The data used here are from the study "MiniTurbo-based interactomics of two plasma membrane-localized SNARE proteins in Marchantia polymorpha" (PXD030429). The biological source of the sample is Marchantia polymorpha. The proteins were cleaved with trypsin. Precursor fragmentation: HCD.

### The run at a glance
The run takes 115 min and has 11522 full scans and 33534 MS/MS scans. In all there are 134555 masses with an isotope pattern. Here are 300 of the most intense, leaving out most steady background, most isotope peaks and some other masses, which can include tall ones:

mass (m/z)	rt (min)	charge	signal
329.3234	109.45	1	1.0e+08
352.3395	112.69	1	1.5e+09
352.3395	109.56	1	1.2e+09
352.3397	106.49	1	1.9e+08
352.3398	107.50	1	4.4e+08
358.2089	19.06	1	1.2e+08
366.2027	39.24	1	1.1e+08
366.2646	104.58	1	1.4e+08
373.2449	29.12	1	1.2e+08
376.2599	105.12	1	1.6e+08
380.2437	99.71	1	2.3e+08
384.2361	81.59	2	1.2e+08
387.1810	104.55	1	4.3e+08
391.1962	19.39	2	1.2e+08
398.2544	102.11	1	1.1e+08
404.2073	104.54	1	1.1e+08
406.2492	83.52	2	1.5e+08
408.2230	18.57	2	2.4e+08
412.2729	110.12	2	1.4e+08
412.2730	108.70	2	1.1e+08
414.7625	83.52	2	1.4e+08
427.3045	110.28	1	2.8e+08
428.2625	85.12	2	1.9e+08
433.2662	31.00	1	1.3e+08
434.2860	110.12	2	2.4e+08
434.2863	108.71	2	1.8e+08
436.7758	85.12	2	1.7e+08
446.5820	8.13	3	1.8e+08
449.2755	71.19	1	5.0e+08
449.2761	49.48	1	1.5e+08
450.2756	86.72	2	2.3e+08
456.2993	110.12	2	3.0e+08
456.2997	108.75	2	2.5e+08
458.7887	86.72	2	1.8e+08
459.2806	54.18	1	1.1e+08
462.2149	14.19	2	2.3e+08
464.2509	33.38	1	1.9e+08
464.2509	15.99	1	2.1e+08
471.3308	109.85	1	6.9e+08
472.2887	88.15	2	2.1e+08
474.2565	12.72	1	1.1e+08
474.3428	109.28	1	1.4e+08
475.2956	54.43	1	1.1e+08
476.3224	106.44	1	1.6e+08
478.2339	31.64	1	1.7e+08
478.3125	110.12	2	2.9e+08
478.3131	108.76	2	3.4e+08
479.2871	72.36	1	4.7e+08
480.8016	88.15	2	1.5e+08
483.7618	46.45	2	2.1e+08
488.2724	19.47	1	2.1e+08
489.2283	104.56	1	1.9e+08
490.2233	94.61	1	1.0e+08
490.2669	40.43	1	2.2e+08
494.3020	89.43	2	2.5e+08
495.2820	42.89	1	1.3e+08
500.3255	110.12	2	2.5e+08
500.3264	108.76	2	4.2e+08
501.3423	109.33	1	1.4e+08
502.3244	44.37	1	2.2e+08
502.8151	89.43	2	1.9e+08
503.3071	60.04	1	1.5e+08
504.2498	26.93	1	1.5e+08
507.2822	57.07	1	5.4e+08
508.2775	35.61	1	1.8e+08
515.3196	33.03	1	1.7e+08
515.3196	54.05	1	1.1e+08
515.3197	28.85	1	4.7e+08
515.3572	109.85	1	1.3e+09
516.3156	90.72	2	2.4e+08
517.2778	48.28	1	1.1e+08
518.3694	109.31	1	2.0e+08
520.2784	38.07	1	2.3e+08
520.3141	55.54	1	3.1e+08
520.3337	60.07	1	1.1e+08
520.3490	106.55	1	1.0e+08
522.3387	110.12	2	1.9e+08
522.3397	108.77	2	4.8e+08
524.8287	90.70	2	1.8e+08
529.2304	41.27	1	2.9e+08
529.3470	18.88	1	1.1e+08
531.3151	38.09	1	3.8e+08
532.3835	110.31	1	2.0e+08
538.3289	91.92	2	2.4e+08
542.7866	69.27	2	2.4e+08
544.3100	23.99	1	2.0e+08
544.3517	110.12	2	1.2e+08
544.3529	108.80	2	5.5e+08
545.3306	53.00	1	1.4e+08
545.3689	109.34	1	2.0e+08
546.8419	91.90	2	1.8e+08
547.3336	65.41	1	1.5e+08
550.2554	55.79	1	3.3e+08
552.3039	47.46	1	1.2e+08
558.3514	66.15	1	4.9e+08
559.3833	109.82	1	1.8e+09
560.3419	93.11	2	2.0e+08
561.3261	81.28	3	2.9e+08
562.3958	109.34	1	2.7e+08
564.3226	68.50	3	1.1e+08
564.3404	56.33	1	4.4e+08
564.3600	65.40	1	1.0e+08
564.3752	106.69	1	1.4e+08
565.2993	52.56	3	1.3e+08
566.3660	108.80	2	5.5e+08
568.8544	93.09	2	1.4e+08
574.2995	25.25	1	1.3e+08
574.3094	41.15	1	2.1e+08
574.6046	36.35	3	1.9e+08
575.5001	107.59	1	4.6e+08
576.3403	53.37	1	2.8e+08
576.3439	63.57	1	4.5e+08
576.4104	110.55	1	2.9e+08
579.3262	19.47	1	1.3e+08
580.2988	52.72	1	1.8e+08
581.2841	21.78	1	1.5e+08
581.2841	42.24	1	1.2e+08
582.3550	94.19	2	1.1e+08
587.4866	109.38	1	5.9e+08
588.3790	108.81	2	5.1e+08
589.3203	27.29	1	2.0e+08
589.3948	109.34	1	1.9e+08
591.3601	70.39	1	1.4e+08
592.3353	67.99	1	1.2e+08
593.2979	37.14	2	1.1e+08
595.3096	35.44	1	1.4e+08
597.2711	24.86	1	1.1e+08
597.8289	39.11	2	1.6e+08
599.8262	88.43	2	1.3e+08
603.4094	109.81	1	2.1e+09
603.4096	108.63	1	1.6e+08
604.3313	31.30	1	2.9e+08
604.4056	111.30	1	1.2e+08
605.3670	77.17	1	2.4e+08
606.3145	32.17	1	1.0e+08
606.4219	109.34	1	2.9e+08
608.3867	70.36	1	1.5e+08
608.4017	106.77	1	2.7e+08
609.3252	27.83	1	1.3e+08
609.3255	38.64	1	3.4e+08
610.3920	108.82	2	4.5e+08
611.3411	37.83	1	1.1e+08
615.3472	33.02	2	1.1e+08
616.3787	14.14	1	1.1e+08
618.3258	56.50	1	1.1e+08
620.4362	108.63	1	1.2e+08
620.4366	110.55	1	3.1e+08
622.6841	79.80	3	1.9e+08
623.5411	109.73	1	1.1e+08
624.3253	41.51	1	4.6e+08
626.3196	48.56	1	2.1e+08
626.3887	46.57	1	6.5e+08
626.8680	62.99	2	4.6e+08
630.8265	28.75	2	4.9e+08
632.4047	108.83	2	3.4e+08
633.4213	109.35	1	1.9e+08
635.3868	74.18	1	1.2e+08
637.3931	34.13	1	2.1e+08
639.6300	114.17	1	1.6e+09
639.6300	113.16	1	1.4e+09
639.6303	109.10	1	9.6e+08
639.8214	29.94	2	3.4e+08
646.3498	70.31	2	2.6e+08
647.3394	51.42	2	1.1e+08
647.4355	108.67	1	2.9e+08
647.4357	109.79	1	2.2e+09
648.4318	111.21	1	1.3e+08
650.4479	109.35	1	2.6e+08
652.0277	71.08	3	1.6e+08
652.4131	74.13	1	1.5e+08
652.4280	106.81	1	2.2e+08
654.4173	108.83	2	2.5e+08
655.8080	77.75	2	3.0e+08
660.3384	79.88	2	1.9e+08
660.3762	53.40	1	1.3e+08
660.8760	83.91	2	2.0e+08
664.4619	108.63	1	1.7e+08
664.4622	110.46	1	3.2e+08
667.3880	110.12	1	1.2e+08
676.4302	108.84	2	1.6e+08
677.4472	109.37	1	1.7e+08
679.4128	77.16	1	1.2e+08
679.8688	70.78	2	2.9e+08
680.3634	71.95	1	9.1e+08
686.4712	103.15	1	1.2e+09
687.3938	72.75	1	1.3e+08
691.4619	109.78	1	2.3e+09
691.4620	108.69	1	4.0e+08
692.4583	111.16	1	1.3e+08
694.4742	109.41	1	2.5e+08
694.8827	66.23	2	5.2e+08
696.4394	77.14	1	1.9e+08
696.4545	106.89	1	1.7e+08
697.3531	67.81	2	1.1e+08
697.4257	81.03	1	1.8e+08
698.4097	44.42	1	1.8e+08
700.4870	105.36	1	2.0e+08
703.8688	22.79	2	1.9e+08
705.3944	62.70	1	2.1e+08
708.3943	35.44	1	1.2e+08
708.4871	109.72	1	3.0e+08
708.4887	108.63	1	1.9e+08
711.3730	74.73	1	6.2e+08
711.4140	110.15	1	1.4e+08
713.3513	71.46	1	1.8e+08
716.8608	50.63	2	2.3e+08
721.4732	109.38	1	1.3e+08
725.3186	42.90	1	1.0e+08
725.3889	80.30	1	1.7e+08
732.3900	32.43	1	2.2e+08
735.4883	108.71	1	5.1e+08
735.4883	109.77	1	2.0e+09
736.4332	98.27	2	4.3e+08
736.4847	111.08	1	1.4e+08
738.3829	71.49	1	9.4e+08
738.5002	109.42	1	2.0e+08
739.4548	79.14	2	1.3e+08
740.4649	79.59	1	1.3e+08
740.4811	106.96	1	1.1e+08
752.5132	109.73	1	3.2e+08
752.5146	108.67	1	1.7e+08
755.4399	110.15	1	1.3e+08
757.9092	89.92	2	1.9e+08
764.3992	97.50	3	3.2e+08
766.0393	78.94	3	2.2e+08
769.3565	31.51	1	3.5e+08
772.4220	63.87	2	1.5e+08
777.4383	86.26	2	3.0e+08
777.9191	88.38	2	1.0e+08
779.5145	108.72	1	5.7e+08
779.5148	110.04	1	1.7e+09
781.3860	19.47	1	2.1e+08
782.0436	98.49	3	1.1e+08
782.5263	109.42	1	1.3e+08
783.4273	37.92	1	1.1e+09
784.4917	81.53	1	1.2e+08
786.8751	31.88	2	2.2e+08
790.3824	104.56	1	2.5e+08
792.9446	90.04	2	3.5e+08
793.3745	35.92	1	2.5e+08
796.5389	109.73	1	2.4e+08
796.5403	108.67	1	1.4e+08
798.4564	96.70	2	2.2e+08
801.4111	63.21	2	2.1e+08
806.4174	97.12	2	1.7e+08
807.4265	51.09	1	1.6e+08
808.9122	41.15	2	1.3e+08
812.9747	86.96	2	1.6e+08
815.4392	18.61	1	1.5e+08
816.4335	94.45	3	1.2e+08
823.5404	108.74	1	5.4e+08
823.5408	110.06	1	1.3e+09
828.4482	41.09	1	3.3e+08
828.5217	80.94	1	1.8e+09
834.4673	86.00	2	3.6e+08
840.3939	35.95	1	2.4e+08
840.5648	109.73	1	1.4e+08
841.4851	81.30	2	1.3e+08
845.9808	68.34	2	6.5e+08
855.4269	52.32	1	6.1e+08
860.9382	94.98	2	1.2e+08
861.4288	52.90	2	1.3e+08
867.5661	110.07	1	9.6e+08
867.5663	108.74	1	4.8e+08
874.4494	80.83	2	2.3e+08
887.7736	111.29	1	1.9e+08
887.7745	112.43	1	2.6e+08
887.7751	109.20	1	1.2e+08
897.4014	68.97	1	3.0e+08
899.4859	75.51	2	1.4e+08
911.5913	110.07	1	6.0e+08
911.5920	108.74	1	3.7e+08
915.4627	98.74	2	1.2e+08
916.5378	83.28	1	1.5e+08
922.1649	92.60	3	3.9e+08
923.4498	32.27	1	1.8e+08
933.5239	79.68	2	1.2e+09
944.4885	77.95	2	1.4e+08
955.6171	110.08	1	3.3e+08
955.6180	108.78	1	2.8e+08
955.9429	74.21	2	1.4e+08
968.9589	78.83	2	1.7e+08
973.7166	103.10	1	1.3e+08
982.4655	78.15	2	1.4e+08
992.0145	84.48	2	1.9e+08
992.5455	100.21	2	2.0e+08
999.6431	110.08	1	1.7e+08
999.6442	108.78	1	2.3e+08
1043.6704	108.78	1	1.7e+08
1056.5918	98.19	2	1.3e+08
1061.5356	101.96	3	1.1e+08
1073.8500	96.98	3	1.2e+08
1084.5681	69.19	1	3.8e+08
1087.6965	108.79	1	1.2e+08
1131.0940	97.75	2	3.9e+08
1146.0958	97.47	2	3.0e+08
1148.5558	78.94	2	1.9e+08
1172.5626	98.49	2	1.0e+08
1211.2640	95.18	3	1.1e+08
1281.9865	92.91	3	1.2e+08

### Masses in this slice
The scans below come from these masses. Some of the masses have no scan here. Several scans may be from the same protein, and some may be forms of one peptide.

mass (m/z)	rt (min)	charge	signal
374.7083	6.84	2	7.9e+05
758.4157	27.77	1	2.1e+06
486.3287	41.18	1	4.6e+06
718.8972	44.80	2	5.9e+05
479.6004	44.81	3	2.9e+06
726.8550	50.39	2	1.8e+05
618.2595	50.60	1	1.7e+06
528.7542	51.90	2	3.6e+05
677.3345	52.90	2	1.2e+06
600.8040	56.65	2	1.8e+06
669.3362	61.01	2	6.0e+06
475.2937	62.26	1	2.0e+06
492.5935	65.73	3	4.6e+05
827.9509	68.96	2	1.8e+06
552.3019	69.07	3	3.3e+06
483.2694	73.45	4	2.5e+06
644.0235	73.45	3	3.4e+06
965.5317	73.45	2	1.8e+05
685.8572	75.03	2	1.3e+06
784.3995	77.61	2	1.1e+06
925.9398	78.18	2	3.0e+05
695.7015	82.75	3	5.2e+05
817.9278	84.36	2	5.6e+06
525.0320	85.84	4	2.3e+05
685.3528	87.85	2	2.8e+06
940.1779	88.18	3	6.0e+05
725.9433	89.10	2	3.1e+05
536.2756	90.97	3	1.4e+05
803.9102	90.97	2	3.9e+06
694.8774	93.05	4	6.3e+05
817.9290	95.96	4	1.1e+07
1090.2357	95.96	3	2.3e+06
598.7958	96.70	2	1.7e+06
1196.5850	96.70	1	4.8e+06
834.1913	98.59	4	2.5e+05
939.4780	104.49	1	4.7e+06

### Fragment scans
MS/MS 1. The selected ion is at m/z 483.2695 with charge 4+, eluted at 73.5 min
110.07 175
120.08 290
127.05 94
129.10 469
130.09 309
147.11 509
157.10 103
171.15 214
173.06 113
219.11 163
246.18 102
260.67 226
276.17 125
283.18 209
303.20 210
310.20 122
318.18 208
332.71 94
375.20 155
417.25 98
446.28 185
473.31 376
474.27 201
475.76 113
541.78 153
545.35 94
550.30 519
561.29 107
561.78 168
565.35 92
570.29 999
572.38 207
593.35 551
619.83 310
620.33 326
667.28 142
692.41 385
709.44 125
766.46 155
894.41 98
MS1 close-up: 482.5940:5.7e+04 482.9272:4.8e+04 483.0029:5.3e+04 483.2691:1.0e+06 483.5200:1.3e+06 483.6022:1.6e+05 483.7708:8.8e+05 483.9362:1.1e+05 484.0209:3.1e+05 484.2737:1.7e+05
Peptide candidates:
1) FKAFVVVGDSNGHVGLGVK [99%]
From: Small ribosomal subunit protein uS5 (AXG93_1390s1030, A0A176W7S6)
Labelled peaks:
110.07 H immonium
120.08 F immonium
129.10 y1-H2O
130.09 y1-NH3
147.11 y1
157.10 VG internal
173.06 GD internal
219.11 AF internal
246.18 y2
276.17 b2
303.20 y3
318.18 AFV internal
417.25 AFVV internal
446.28 KAFV internal
473.31 y5
475.76 y10-NH3(2+)
541.78 y11(2+)
561.29 y12-H2O(2+)
561.78 y12-NH3(2+)
565.35 a5
570.29 y12(2+)
572.38 y6
593.35 b5
619.83 y13(2+)
620.33 y13(2+)+i
692.41 b6
709.44 y7
766.46 y8

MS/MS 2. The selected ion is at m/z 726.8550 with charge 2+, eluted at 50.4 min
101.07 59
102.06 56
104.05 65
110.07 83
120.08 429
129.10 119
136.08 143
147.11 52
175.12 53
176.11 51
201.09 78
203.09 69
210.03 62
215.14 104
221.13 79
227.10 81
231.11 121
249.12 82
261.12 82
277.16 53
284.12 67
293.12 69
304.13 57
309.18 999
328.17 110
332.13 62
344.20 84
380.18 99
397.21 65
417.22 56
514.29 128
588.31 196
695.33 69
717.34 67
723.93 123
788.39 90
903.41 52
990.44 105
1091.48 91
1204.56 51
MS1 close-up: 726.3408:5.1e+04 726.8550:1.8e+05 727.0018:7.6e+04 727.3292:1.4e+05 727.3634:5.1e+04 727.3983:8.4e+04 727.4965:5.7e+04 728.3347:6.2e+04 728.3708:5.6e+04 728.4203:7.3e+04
Peptide candidates:
1) FTLTSDAEPTTNR [99%]
From: RING-type domain-containing protein (AXG93_2016s1280, A0A176VWE2)
Labelled peaks:
102.06 E immonium
120.08 F immonium
175.12 y1
221.13 a2
231.11 b2-H2O
249.12 b2
344.20 b3-H2O
588.31 y5
717.34 y6
788.39 y7
903.41 y8
990.44 y9
1091.48 y10
1204.56 y11

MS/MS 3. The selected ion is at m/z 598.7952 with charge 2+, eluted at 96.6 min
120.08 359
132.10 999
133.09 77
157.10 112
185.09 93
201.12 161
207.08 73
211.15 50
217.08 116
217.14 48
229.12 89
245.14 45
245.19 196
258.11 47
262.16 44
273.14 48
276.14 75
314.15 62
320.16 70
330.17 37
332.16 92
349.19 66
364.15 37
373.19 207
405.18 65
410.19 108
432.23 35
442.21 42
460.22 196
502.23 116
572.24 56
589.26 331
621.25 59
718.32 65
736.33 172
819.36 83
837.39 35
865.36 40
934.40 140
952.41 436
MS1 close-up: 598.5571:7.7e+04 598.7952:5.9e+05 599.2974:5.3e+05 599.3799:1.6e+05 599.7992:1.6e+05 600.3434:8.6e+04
Peptide candidates:
1) SPFQEFTDLL [99%]
From: Small ribosomal subunit protein uS5 (AXG93_1390s1030, A0A176W7S6)
Labelled peaks:
120.08 F immonium
132.10 y1
157.10 a2
185.09 b2
201.12 DL-CO internal
217.08 TD internal
229.12 DL internal
245.19 y2
258.11 QE internal
276.14 FQ internal
314.15 b3-H2O
330.17 TDL internal
332.16 b3
364.15 FTD internal
373.19 PFQ internal
405.18 FQE internal
432.23 a4
442.21 b4-H2O
460.22 b4
502.23 PFQE internal
572.24 b5-NH3
589.26 b5
718.32 b6-H2O
736.33 b6
819.36 b7-H2O
837.39 b7
934.40 b8-H2O
952.41 b8

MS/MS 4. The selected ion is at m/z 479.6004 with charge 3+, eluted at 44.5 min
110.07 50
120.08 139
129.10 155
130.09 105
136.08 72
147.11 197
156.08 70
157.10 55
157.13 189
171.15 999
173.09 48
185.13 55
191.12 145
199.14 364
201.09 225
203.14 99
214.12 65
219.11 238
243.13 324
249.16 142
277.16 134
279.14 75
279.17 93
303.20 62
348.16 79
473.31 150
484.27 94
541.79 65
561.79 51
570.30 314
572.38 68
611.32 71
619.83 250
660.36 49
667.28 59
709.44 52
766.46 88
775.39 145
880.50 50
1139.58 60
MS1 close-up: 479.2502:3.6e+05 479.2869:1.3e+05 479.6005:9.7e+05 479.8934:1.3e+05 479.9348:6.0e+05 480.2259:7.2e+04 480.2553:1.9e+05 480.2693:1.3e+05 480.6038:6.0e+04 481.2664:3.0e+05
Against scan 1, the neutral mass is about 493.27 Da lighter. Recurring here: that scan's y3, y5, y6, y7, y8, y11(2+), y12(2+) and y13(2+). Moved by the same mass: that scan's b6 to 199.14 (b2 here).
Peptide candidates:
1) VVVGDSNGHVGLGVK [99%]
From: Small ribosomal subunit protein uS5 (AXG93_1390s1030, A0A176W7S6)
Labelled peaks:
110.07 H immonium
129.10 y1-H2O
130.09 y1-NH3
147.11 y1
157.10 VG internal
171.15 a2
199.14 b2
303.20 y3
473.31 y5
484.27 y10(2+)
541.79 y11(2+)
561.79 y12-NH3(2+)
570.30 y12(2+)
572.38 y6
619.83 y13(2+)
660.36 y14-H2O(2+)
709.44 y7
766.46 y8
880.50 y9
1139.58 y12

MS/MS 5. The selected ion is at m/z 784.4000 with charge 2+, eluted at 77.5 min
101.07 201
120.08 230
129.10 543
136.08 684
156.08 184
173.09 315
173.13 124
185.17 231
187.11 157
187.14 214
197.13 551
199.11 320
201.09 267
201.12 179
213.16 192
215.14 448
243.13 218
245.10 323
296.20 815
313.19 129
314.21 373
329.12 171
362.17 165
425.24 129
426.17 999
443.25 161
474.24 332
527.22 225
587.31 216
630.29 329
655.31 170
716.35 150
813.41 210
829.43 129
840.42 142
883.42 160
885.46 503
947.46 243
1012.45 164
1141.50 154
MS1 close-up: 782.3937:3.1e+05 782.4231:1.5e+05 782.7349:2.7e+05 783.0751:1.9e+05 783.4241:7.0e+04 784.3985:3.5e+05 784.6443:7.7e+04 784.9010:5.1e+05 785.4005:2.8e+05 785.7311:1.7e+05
Peptide candidates:
1) ITVLEEVEKTPM(ox)Y [99%]
From: Small ribosomal subunit protein uS5 (AXG93_1390s1030, A0A176W7S6)
Labelled peaks:
136.08 Y immonium
173.13 TV-CO internal
185.17 VL-CO internal
187.14 a2
197.13 b2-H2O
199.11 TP internal
201.12 TV internal
213.16 VL internal
215.14 b2
243.13 LE internal
245.10 PM(ox) internal
296.20 b3-H2O
314.21 b3
329.12 y2
362.17 y3-CH4SO
426.17 y3
474.24 KTPM(ox) internal
527.22 y4
655.31 y5
883.42 y7
1141.50 y9

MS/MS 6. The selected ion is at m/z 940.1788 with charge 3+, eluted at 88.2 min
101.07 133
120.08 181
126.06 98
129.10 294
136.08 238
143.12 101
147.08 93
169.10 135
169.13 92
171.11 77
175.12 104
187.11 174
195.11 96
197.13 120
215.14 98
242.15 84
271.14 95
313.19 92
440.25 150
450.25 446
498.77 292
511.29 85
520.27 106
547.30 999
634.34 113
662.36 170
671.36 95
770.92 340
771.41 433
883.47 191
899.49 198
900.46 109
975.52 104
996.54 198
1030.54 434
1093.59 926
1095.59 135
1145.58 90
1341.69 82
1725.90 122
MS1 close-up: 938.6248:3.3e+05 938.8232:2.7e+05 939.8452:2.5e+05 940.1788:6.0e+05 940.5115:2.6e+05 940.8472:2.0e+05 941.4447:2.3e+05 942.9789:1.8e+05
Peptide candidates: unknown

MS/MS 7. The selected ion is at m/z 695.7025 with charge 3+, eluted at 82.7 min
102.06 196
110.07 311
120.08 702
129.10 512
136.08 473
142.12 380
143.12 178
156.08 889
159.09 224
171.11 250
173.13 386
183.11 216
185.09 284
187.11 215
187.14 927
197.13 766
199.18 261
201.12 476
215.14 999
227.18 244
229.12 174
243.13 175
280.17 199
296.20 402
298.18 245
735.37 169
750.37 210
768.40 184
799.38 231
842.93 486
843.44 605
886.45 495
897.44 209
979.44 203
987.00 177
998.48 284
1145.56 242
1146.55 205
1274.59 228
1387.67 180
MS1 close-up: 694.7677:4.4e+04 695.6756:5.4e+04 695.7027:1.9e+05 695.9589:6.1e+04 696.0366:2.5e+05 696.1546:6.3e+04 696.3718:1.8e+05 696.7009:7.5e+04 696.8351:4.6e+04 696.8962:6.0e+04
Peptide candidates:
1) ITVSPSILEFTEENQKLH [99%]
From: Subtilisin-like protease (Mp_5g07150, A0AAF6BFT9)
Labelled peaks:
102.06 E immonium
110.07 H immonium
120.08 F immonium
156.08 y1
173.13 TV-CO internal
183.11 TV-H2O internal
185.09 SP internal
187.11 VS internal
187.14 a2
197.13 b2-H2O
199.18 IL-CO internal
201.12 TV internal
215.14 b2
227.18 IL internal
243.13 LE internal
280.17 PSI-H2O internal
296.20 b3-H2O
298.18 PSI internal
768.40 y6
842.93 y14(2+)
843.44 y14(2+)+i
886.45 y15(2+)
897.44 y7
998.48 y8
1145.56 y9
1274.59 y10
1387.67 y11

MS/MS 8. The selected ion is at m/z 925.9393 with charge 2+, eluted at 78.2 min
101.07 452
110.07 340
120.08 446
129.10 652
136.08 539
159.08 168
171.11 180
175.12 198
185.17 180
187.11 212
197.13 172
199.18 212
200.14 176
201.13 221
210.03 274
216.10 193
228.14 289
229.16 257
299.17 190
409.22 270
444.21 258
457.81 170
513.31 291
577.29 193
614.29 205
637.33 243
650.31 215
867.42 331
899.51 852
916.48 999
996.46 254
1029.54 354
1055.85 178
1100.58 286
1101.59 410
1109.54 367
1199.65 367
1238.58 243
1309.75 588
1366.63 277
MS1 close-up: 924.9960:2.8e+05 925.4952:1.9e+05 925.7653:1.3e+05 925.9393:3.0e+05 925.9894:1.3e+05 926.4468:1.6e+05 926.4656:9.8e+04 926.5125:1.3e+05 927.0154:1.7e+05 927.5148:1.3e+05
Peptide candidates:
1) LGQGEQELETELDFSR [99%]
From: Intron-binding protein aquarius (AXG93_1952s1110, A0A176WNA2)
Labelled peaks:
101.07 Q immonium
120.08 F immonium
171.11 b2
175.12 y1
299.17 b3
409.22 y3
637.33 y5
867.42 y7
996.46 y8
1109.54 y9
1238.58 y10
1366.63 y11

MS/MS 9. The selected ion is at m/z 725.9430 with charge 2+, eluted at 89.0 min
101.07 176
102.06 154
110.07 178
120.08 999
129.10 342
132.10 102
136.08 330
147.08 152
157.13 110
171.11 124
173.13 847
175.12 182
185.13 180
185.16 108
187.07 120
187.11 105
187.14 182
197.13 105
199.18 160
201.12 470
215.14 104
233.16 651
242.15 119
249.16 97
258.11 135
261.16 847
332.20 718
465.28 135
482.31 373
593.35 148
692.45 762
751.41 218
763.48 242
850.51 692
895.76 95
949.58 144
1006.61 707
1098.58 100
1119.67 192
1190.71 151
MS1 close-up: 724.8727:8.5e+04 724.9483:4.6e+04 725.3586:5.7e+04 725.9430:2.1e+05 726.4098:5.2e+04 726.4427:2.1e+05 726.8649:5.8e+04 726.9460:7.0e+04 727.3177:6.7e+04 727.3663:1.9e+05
Peptide candidates:
1) FLALGVSAPLPPLR [99%]
From: Flavodoxin-like domain-containing protein (AXG93_4461s1430, A0A176WRJ6)
Labelled peaks:
120.08 F immonium
157.13 LA-CO internal
171.11 LG internal
175.12 y1
185.13 LA internal
187.11 VS internal
233.16 a2
242.15 ALG internal
261.16 b2
332.20 b3
465.28 y4-NH3
482.31 y4
692.45 y6
763.48 y7
850.51 y8
949.58 y9
1006.61 y10
1119.67 y11
1190.71 y12

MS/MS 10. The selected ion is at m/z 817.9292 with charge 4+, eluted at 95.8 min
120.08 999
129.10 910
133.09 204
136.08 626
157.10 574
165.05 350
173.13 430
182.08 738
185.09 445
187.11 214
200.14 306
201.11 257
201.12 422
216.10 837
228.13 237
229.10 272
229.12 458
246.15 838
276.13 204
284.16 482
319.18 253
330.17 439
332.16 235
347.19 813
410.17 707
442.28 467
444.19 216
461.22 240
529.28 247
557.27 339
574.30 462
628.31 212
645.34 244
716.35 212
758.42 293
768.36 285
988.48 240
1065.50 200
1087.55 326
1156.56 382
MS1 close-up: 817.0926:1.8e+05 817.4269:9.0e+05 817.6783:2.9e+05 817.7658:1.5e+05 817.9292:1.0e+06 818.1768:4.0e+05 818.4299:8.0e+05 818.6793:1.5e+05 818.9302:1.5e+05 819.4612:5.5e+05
Peptide candidates:
1) SPFQEFTDLLAKPNKITVLEEVEKTPMY at M+1 [60%]
From: Small ribosomal subunit protein uS5 (AXG93_1390s1030, A0A176W7S6), if the peptide is right
Labelled peaks:
120.08 F immonium
136.08 Y immonium
157.10 a2
182.08 y1
185.09 b2
330.17 TDL internal
332.16 b3
410.17 y3
768.36 y6
1065.50 b9

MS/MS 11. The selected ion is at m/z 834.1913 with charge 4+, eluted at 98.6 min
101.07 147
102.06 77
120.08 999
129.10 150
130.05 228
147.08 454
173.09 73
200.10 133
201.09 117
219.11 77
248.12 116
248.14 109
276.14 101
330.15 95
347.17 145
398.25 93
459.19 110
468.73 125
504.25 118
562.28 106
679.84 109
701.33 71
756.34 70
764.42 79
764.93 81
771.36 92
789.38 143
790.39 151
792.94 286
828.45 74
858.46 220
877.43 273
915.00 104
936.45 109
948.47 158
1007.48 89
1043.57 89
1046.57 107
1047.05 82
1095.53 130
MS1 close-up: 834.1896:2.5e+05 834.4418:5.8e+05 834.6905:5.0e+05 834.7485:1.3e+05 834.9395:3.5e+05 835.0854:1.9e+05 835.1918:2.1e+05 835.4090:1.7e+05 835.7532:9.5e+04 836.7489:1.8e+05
Peptide candidates: none found

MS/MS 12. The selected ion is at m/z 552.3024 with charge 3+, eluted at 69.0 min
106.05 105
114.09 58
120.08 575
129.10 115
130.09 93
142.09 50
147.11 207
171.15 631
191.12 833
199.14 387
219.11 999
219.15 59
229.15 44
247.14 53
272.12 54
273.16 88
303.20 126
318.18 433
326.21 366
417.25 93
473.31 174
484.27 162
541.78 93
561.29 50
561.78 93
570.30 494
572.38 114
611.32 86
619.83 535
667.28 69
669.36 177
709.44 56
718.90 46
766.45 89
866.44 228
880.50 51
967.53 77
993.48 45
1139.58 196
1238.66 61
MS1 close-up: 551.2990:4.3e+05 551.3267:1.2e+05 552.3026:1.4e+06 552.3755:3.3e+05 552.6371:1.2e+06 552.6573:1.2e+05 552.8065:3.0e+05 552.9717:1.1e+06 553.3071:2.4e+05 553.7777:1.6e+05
Compared with scan 4, the neutral mass is about 218.11 Da heavier. Shared peaks include that scan's y6, y7, y9, y10(2+), y11(2+), y12, y12(2+) and y13(2+). Moved by the same mass: scan 4's b2 to 417.25 (b4 here).
Peptide candidates:
1) AFVVVGDSNGHVGLGVK [99%]
From: Small ribosomal subunit protein uS5 (AXG93_1390s1030, A0A176W7S6)
Labelled peaks:
120.08 F immonium
129.10 y1-H2O
130.09 y1-NH3
147.11 y1
171.15 VV-CO internal
191.12 a2
199.14 VV internal
219.11 b2
219.15 FV-CO internal
229.15 y2-NH3
247.14 FV internal
272.12 VGD internal
303.20 y3
318.18 b3
417.25 b4
473.31 y5
484.27 y10(2+)
541.78 y11(2+)
561.29 y12-H2O(2+)
561.78 y12-NH3(2+)
570.30 y12(2+)
572.38 y6
611.32 y13-NH3(2+)
619.83 y13(2+)
669.36 y14(2+)
709.44 y7
718.90 y15(2+)
880.50 y9
967.53 y10
1139.58 y12
1238.66 y13

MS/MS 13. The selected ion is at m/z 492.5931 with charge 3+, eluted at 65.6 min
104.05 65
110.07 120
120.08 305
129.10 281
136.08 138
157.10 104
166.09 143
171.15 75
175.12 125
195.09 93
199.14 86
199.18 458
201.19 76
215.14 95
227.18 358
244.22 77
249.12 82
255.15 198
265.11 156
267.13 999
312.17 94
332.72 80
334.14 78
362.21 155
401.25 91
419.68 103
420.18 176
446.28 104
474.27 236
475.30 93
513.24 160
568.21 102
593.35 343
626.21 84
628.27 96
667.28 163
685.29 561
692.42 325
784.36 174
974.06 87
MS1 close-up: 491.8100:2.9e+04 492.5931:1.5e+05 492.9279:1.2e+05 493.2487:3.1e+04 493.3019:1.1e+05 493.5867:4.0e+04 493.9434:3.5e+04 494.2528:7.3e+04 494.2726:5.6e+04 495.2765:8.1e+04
Compared with scan 1, this peptide measures about 454.29 Da lighter. Recurring here: that scan's b5 and b6. Moved by the same mass: that scan's y7 to 255.15 (y2 here), y8 to 312.17 (y3 here).
Peptide candidates:
1) FKAFVVVGDSNGHV [98%]
From: Small ribosomal subunit protein uS5 (AXG93_1390s1030, A0A176W7S6)
Labelled peaks:
110.07 H immonium
120.08 F immonium
255.15 y2
312.17 y3
334.14 y7-H2O(2+)
446.28 KAFV internal
513.24 y5
593.35 b5
628.27 y6
667.28 y7-H2O
685.29 y7
692.42 b6
784.36 y8

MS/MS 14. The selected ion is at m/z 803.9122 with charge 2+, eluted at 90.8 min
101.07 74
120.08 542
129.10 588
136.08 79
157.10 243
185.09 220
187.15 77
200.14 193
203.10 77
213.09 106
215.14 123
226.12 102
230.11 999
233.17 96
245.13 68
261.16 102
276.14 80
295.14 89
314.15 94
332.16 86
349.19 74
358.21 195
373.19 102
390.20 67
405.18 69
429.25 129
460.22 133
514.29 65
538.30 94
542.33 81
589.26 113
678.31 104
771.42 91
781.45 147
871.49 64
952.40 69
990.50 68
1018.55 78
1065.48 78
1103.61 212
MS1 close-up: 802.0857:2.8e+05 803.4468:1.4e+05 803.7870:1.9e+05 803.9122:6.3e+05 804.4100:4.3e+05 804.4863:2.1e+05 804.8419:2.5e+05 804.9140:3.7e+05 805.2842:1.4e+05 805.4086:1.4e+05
Against scan 3, the neutral mass is about 410.23 Da heavier. Recurring here: that scan's b2, b3, b4, b5 and b8. Shifted by that mass: that scan's y1 to 542.33 (y5 here).
Peptide candidates:
1) SPFQEFTDLLAKPN [99%]
From: Small ribosomal subunit protein uS5 (AXG93_1390s1030, A0A176W7S6)
Labelled peaks:
101.07 Q immonium
120.08 F immonium
157.10 a2
185.09 b2
200.14 AK internal
213.09 y2-NH3
230.11 y2
245.13 PF internal
276.14 FQ internal
314.15 b3-H2O
332.16 b3
358.21 y3
373.19 PFQ internal
405.18 FQE internal
429.25 y4
460.22 b4
542.33 y5
589.26 b5
871.49 y8
952.40 b8
1018.55 y9
1065.48 b9

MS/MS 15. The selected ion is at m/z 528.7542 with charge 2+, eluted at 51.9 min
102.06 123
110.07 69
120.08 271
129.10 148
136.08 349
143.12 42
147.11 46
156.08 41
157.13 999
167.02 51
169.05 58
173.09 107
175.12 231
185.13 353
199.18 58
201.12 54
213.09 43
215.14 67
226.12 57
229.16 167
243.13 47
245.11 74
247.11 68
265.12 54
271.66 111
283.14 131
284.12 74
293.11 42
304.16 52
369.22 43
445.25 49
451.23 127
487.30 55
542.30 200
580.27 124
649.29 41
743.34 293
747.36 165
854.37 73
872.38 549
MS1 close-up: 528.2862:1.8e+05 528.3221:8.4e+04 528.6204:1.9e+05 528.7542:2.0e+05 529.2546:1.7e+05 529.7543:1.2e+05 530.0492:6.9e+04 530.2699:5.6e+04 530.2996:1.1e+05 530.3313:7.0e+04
Peptide candidates:
1) AIEYEFER [99%]
From: Glutamyl-tRNA(Gln) amidotransferase subunit B, chloroplastic/mitochondrial (GATB, A0A176WMY5)
Labelled peaks:
102.06 E immonium
120.08 F immonium
136.08 Y immonium
157.13 a2
175.12 y1
185.13 b2
215.14 IE-CO internal
243.13 IE internal
265.12 EY-CO internal
293.11 EY internal
304.16 y2
451.23 y3
580.27 y4
743.34 y5
854.37 y6-H2O
872.38 y6

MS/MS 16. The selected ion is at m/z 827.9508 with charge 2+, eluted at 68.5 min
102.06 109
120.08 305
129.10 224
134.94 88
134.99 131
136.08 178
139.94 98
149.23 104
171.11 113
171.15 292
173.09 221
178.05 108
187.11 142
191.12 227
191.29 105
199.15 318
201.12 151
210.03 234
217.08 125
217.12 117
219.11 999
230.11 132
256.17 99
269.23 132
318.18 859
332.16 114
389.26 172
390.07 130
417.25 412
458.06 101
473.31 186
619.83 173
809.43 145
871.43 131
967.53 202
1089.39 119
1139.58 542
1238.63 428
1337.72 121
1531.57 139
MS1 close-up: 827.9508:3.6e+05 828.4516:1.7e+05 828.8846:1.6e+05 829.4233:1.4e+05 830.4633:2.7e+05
The same neutral mass as scan 12, in a different charge state and at about the same time. The peaks in common include that scan's b2, b3, b4, y5, y10, y12 and y13(2+).
Peptide candidates:
1) AFVVVGDSNGHVGLGVK [90%]
From: Small ribosomal subunit protein uS5 (AXG93_1390s1030, A0A176W7S6)
Labelled peaks:
120.08 F immonium
129.10 y1-H2O
171.11 GL internal
171.15 VV-CO internal
191.12 a2
199.15 VV internal
219.11 b2
318.18 b3
389.26 a4
417.25 b4
473.31 y5
619.83 y13(2+)
871.43 b9-H2O
967.53 y10
1139.58 y12
1337.72 y14

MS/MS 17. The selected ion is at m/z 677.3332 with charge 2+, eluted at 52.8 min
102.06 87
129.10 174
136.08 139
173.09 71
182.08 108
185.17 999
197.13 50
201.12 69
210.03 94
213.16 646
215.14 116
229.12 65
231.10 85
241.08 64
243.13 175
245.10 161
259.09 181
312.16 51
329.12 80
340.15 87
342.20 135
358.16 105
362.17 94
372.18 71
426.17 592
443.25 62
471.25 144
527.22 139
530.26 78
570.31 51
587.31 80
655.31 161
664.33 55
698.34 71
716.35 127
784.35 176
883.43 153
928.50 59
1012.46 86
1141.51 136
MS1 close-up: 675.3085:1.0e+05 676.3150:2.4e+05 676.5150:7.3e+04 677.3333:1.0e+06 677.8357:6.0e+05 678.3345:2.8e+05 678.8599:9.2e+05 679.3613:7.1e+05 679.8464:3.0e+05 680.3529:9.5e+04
Compared with scan 5, this peptide measures about 214.13 Da lighter. Shared peaks include scan 5's y2, y3, y4, y5, y7 and y9.
Peptide candidates:
1) VLEEVEKTPM(ox)Y [99%]
From: Small ribosomal subunit protein uS5 (AXG93_1390s1030, A0A176W7S6)
Labelled peaks:
102.06 E immonium
136.08 Y immonium
182.08 y1
185.17 a2
201.12 EV-CO internal
213.16 b2
215.14 LE-CO internal
229.12 EV internal
231.10 EE-CO internal
241.08 EE-H2O internal
243.13 LE internal
245.10 PM(ox) internal
259.09 EE internal
329.12 y2
340.15 EEV-H2O internal
342.20 b3
358.16 EEV internal
362.17 y3-CH4SO
372.18 LEE internal
426.17 y3
443.25 a4
471.25 b4
527.22 y4
570.31 b5
655.31 y5
784.35 y6
883.43 y7
928.50 b8
1012.46 y8
1141.51 y9

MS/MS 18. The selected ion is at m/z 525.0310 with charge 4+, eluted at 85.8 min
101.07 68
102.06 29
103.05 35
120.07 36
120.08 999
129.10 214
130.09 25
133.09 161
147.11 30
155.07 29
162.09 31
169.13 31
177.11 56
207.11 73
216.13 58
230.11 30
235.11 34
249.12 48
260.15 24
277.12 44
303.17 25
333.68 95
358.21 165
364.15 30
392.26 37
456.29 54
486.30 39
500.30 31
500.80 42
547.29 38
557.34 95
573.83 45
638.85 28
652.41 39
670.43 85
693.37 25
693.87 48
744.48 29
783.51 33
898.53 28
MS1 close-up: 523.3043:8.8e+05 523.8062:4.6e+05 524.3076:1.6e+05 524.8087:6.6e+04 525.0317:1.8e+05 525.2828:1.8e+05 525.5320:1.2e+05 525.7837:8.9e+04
Peptide candidates:
1) FSKSPFQEFTDLLAKPNK [99%]
From: Small ribosomal subunit protein uS5 (AXG93_1390s1030, A0A176W7S6)
Labelled peaks:
101.07 Q immonium
102.06 E immonium
120.08 F immonium
129.10 y1-H2O
130.09 y1-NH3
147.11 y1
207.11 a2
216.13 SK internal
235.11 b2
249.12 FT internal
277.12 EF internal
303.17 SKS internal
358.21 y3
364.15 FTD internal
392.26 y7(2+)
486.30 y4
500.30 y9(2+)
547.29 b5
557.34 y5
573.83 y10(2+)
670.43 y6
693.87 y12-NH3(2+)
783.51 y7
898.53 y8

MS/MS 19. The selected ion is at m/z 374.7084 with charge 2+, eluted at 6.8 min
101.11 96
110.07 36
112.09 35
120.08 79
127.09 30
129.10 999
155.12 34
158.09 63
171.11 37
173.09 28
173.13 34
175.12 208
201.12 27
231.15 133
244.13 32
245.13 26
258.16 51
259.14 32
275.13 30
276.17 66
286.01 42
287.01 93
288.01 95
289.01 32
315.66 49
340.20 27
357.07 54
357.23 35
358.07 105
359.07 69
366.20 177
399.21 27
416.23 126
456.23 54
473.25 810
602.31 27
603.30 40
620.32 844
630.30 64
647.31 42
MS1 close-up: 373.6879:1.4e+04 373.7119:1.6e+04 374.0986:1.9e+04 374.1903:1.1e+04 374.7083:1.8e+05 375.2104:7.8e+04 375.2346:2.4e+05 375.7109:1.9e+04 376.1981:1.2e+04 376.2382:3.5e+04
Peptide candidates:
1) KFGPGSR [98%]
From: 40S ribosomal protein S29 (Mp_5g15120, A0AAF6BIK1)
Labelled peaks:
101.11 a1
112.09 R-NH3 immonium
120.08 F immonium
158.09 y1-NH3
175.12 y1
245.13 y2-NH3
258.16 b2-H2O
259.14 b2-NH3
276.17 b2
366.20 p-NH3(2+)
416.23 y4
473.25 y5
602.31 y6-H2O
603.30 y6-NH3
620.32 y6

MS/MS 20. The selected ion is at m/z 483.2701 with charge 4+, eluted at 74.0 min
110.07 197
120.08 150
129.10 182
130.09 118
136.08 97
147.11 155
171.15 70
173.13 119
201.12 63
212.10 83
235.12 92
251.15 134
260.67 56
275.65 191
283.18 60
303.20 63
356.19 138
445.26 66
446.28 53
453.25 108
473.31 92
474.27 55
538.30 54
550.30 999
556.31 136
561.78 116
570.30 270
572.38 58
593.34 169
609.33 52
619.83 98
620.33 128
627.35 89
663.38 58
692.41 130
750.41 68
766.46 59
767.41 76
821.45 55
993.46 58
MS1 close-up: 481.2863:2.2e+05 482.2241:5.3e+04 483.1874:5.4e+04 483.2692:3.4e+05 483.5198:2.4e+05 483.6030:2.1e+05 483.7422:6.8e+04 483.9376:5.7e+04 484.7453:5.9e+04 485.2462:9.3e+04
Same precursor as scan 1. The peaks in common include that scan's b6, y1, y3, y5, y6, y8, y12(2+) and y13(2+).
Peptide candidates:
1) FKAFVVVGDSNGHVGLGVK [90%]
From: Small ribosomal subunit protein uS5 (AXG93_1390s1030, A0A176W7S6)
Labelled peaks:
110.07 H immonium
120.08 F immonium
129.10 y1-H2O
130.09 y1-NH3
147.11 y1
303.20 y3
446.28 KAFV internal
473.31 y5
561.78 y12-NH3(2+)
570.30 y12(2+)
572.38 y6
593.34 b5
619.83 y13(2+)
620.33 y13(2+)+i
692.41 b6
766.46 y8

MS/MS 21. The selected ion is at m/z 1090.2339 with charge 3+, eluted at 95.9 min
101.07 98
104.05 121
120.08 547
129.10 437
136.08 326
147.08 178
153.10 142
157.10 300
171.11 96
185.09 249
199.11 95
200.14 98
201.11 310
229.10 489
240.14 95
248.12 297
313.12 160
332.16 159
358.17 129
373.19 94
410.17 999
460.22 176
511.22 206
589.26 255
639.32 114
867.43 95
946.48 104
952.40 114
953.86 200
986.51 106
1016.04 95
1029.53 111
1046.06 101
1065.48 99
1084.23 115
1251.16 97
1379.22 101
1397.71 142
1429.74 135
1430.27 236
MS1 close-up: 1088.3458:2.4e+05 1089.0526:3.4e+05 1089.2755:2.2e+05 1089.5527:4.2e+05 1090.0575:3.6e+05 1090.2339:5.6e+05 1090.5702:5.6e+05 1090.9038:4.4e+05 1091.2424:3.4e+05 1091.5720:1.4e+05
Relative to scan 14, this peptide measures about 1661.87 Da heavier. Recurring here: scan 14's b2, b3, b4, b5, b8 and b9.
Peptide candidates:
1) SPFQEFTDLLAKPN(deam)KITVLEEVEKTPMY [90%]
From: Small ribosomal subunit protein uS5 (AXG93_1390s1030, A0A176W7S6)
Labelled peaks:
101.07 Q immonium
104.05 M immonium
120.08 F immonium
136.08 Y immonium
157.10 a2
171.11 TP-CO internal
185.09 b2
199.11 TP internal
200.14 AK internal
201.11 PM-CO internal
229.10 PM internal
313.12 y2
332.16 b3
373.19 PFQ internal
410.17 y3
460.22 b4
511.22 y4
589.26 b5
639.32 y5
867.43 y7
946.48 y16(2+)
952.40 b8
1016.04 b18(2+)
1046.06 y18(2+)
1065.48 b9
1084.23 p-H2O(3+)
1251.16 b22(2+)
1430.27 b25(2+)

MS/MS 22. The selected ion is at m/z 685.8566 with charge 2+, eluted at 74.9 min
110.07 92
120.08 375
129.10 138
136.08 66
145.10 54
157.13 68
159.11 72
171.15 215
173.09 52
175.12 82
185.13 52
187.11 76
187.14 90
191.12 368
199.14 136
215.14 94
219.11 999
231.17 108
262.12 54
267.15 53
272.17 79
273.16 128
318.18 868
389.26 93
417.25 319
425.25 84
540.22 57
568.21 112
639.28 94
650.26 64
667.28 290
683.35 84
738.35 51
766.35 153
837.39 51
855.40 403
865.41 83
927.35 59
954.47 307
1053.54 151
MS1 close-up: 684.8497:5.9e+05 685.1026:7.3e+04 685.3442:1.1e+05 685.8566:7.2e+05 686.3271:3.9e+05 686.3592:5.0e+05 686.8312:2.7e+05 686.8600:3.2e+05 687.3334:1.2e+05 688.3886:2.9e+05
Compared with scan 12, the neutral mass is about 284.19 Da lighter. Recurring here: that scan's b2, b3 and b4. Shifted by that mass: scan 12's y7 to 425.25 (y4 here), y10 to 683.35 (y7 here), y12 to 855.40 (y9 here), y13 to 954.47 (y10 here).
Peptide candidates:
1) AFVVVGDSNGHVGL [90%]
From: Small ribosomal subunit protein uS5 (AXG93_1390s1030, A0A176W7S6)
Labelled peaks:
110.07 H immonium
120.08 F immonium
171.15 VV-CO internal
191.12 a2
199.14 VV internal
219.11 b2
318.18 b3
389.26 a4
417.25 b4
425.25 y4
683.35 y7
837.39 y9-H2O
855.40 y9
954.47 y10
1053.54 y11

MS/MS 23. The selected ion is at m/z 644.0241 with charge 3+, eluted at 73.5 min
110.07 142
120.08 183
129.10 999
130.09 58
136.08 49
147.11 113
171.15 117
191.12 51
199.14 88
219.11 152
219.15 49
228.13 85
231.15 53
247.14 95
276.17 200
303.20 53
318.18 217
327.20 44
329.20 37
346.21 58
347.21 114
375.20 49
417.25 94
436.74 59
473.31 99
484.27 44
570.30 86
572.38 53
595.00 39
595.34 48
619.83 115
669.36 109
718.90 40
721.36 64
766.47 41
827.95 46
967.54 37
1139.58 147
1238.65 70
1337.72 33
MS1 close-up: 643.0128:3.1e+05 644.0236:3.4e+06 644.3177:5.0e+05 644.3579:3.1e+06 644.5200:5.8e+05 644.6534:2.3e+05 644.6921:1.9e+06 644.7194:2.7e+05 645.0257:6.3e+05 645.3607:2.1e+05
Same neutral mass as scan 20, at another charge. Shared peaks include that scan's y1, y3, y5, y6, y12(2+) and y13(2+).
Peptide candidates:
1) FKAFVVVGDSNGHVGLGVK [99%]
From: Small ribosomal subunit protein uS5 (AXG93_1390s1030, A0A176W7S6)
Labelled peaks:
110.07 H immonium
120.08 F immonium
129.10 y1-H2O
130.09 y1-NH3
147.11 y1
171.15 VV-CO internal
191.12 AF-CO internal
199.14 VV internal
219.11 AF internal
219.15 FV-CO internal
228.13 GLG internal
247.14 FV internal
276.17 b2
303.20 y3
318.18 AFV internal
327.20 VGLG internal
329.20 b3-H2O
346.21 FVV internal
347.21 b3
417.25 AFVV internal
473.31 y5
484.27 y10(2+)
570.30 y12(2+)
572.38 y6
595.00 y18(3+)
595.34 y18(3+)+i
619.83 y13(2+)
669.36 y14(2+)
718.90 y15(2+)
827.95 y17(2+)
967.54 y10
1139.58 y12
1238.65 y13
1337.72 y14

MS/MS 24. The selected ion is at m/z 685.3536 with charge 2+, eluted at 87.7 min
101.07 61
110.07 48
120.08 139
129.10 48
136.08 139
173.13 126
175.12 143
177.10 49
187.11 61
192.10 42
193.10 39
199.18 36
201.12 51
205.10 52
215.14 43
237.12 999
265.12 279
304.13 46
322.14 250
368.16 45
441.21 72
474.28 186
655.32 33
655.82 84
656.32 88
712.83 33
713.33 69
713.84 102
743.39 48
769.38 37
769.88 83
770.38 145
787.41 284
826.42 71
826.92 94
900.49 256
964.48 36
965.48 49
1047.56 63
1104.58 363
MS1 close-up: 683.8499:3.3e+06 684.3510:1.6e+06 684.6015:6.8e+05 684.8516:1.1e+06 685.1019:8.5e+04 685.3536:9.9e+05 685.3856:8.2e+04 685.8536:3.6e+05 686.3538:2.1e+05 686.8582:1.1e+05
Peptide candidates:
1) TYGFLTPDLWR at M+1 [99%]
From: Small ribosomal subunit protein uS5 (AXG93_1390s1030, A0A176W7S6)
Labelled peaks:
120.08 F immonium
136.08 Y immonium
175.12 y1
177.10 GF-CO internal
205.10 GF internal
215.14 LT internal
237.12 a2
265.12 b2
304.13 b3-H2O
322.14 b3
368.16 YGF internal
474.28 y3
770.38 y6-NH3
787.41 y6
900.49 y7
1047.56 y8
1104.58 y9

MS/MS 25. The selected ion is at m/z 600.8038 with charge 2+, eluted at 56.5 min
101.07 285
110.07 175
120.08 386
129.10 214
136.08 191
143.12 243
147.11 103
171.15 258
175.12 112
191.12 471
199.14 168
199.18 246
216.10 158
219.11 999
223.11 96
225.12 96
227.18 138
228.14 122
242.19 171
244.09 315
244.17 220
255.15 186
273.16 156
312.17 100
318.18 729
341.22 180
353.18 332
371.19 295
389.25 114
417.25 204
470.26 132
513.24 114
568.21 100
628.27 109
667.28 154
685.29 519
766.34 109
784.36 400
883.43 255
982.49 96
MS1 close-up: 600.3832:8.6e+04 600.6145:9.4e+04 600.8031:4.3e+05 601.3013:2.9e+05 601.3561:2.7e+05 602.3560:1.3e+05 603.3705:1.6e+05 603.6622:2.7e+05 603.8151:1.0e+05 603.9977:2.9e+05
Relative to scan 22, this peptide measures about 170.11 Da lighter. Shared peaks include that scan's b2, b3 and b4. Shifted by that mass: that scan's y4 to 255.15 (y2 here), y7 to 513.24 (y5 here), y9 to 685.29 (y7 here), y10 to 784.36 (y8 here), y11 to 883.43 (y9 here).
Peptide candidates:
1) AFVVVGDSNGHV [99%]
From: Small ribosomal subunit protein uS5 (AXG93_1390s1030, A0A176W7S6)
Labelled peaks:
110.07 H immonium
120.08 F immonium
171.15 VV-CO internal
191.12 a2
199.14 VV internal
219.11 b2
255.15 y2
312.17 y3
318.18 b3
371.19 VVGD internal
389.25 a4
417.25 b4
513.24 y5
628.27 y6
667.28 y7-H2O
685.29 y7
784.36 y8
883.43 y9
982.49 y10

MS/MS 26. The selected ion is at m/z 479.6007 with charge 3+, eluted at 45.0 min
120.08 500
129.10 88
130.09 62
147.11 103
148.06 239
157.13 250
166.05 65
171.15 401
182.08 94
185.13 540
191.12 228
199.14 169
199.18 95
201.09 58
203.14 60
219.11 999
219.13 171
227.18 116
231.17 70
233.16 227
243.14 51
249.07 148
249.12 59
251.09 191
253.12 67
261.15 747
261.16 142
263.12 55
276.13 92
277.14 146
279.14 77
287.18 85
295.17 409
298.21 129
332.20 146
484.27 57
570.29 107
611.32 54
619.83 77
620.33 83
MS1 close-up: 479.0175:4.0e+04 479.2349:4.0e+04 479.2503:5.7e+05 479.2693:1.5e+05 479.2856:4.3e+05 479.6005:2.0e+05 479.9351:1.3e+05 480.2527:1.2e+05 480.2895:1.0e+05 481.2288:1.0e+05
Same precursor as scan 4. The peaks in common include that scan's b2, y1, y10(2+), y12(2+) and y13(2+).
Peptide candidates:
1) VVVGDSNGHVGLGVK [75%]
From: Small ribosomal subunit protein uS5 (AXG93_1390s1030, A0A176W7S6), if the peptide is right
Labelled peaks:
129.10 y1-H2O
130.09 y1-NH3
147.11 y1
171.15 a2
199.14 b2
298.21 b3
484.27 y10(2+)
570.29 y12(2+)
611.32 y13-NH3(2+)
619.83 y13(2+)
620.33 y13(2+)+i

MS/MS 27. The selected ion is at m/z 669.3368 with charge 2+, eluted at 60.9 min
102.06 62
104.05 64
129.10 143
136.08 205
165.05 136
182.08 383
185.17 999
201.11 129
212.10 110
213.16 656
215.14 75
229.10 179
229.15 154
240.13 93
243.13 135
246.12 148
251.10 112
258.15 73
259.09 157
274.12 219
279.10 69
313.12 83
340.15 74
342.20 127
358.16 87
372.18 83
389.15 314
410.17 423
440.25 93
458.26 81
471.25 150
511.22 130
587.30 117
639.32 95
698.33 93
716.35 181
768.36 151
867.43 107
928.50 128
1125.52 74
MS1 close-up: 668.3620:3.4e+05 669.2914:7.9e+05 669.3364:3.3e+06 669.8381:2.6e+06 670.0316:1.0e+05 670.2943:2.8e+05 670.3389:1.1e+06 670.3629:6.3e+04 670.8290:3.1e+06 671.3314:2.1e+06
Compared with scan 17, this peptide measures about 15.99 Da lighter. Shared peaks include that scan's b2, b3, b4, b8 and y1. Shifted by that mass: scan 17's y2 to 313.12, y3 to 410.17, y4 to 511.22, y5 to 639.32, y6 to 768.36.
Peptide candidates:
1) VLEEVEKTPMY [99%]
From: Small ribosomal subunit protein uS5 (AXG93_1390s1030, A0A176W7S6)
Labelled peaks:
102.06 E immonium
104.05 M immonium
136.08 Y immonium
182.08 y1
185.17 a2
201.11 PM-CO internal
213.16 b2
215.14 LE-CO internal
229.10 PM internal
240.13 EK-H2O internal
243.13 LE internal
258.15 EK internal
259.09 EE internal
313.12 y2
340.15 EEV-H2O internal
342.20 b3
358.16 EEV internal
372.18 LEE internal
410.17 y3
458.26 VEKT internal
471.25 b4
511.22 y4
639.32 y5
768.36 y6
867.43 y7
928.50 b8
1125.52 y9

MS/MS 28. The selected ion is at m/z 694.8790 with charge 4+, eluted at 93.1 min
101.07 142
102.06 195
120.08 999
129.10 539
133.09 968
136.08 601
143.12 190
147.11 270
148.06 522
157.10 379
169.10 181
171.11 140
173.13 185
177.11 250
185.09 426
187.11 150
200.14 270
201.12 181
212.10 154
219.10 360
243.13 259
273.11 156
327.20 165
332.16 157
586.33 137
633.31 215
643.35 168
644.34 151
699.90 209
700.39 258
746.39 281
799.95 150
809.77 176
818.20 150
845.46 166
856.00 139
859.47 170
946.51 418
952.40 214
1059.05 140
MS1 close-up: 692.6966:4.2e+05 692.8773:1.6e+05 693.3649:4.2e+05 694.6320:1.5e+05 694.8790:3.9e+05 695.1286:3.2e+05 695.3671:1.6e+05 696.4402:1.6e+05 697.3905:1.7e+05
Peptide candidates:
1) SPFQEFTDLLAKPNKITVLEEVEK at M+1 [90%]
From: Small ribosomal subunit protein uS5 (AXG93_1390s1030, A0A176W7S6)
Labelled peaks:
101.07 Q immonium
102.06 E immonium
120.08 F immonium
129.10 y1-H2O
147.11 y1
157.10 a2
185.09 b2
332.16 b3
633.31 y5
644.34 b17(3+)
699.90 y12(2+)
700.39 y12(2+)+i
746.39 y6
845.46 y7
856.00 y15(2+)
946.51 y8
952.40 b8

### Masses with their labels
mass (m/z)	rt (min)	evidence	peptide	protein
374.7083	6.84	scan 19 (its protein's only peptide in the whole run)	KFGPGSR	40S ribosomal protein S29 (A0AAF6BIK1) (rests on one peptide)
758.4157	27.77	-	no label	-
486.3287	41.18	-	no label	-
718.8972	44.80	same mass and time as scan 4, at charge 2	VVVGDSNGHVGLGVK	Small ribosomal subunit protein uS5 (A0A176W7S6)
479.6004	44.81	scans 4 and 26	VVVGDSNGHVGLGVK	Small ribosomal subunit protein uS5 (A0A176W7S6)
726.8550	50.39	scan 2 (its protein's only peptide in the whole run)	FTLTSDAEPTTNR	RING-type domain-containing protein (A0A176VWE2) (rests on one peptide)
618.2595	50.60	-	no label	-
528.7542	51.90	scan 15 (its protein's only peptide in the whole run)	AIEYEFER	GATB (rests on one peptide)
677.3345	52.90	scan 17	VLEEVEKTPM(ox)Y	Small ribosomal subunit protein uS5 (A0A176W7S6)
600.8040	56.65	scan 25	AFVVVGDSNGHV	Small ribosomal subunit protein uS5 (A0A176W7S6)
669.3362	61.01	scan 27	VLEEVEKTPMY	Small ribosomal subunit protein uS5 (A0A176W7S6)
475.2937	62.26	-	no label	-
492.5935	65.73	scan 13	FKAFVVVGDSNGHV	Small ribosomal subunit protein uS5 (A0A176W7S6)
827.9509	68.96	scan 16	AFVVVGDSNGHVGLGVK	Small ribosomal subunit protein uS5 (A0A176W7S6)
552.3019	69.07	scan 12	AFVVVGDSNGHVGLGVK	Small ribosomal subunit protein uS5 (A0A176W7S6)
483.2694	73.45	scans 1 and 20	FKAFVVVGDSNGHVGLGVK	Small ribosomal subunit protein uS5 (A0A176W7S6)
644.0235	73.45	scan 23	FKAFVVVGDSNGHVGLGVK	Small ribosomal subunit protein uS5 (A0A176W7S6)
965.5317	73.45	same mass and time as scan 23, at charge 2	FKAFVVVGDSNGHVGLGVK	Small ribosomal subunit protein uS5 (A0A176W7S6)
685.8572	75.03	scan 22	AFVVVGDSNGHVGL	Small ribosomal subunit protein uS5 (A0A176W7S6)
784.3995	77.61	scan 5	ITVLEEVEKTPM(ox)Y	Small ribosomal subunit protein uS5 (A0A176W7S6)
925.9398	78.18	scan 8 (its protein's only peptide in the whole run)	LGQGEQELETELDFSR	Intron-binding protein aquarius (A0A176WNA2) (rests on one peptide)
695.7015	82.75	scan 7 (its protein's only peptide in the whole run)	ITVSPSILEFTEENQKLH	Subtilisin-like protease (A0AAF6BFT9) (rests on one peptide)
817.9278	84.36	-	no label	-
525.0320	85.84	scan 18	FSKSPFQEFTDLLAKPNK	Small ribosomal subunit protein uS5 (A0A176W7S6)
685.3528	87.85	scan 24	TYGFLTPDLWR at M+1	Small ribosomal subunit protein uS5 (A0A176W7S6)
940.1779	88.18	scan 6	no label	-
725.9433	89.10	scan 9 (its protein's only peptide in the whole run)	FLALGVSAPLPPLR	Flavodoxin-like domain-containing protein (A0A176WRJ6) (rests on one peptide)
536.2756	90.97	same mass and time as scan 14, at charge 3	SPFQEFTDLLAKPN	Small ribosomal subunit protein uS5 (A0A176W7S6)
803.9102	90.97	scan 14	SPFQEFTDLLAKPN	Small ribosomal subunit protein uS5 (A0A176W7S6)
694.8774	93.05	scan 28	SPFQEFTDLLAKPNKITVLEEVEK at M+1	Small ribosomal subunit protein uS5 (A0A176W7S6)
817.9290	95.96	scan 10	SPFQEFTDLLAKPNKITVLEEVEKTPMY at M+1 (uncertain)	Small ribosomal subunit protein uS5 (A0A176W7S6), if the peptide is right
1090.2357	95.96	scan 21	SPFQEFTDLLAKPN(deam)KITVLEEVEKTPMY	Small ribosomal subunit protein uS5 (A0A176W7S6)
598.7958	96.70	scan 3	SPFQEFTDLL	Small ribosomal subunit protein uS5 (A0A176W7S6)
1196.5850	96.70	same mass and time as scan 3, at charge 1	SPFQEFTDLL	Small ribosomal subunit protein uS5 (A0A176W7S6)
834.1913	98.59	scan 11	no label	-
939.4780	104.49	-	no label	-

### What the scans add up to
- Scans 1, 3, 4, 5, 12, 13, 14, 16, 17, 18, 20, 21, 22, 23, 24, 25, 27 and 28: 14 peptides of Small ribosomal subunit protein uS5 (AXG93_1390s1030, A0A176W7S6). These scans cover residues 113-131, 517-527 and 531-561 of its 561 residues. Scans 10 and 26 may belong here too.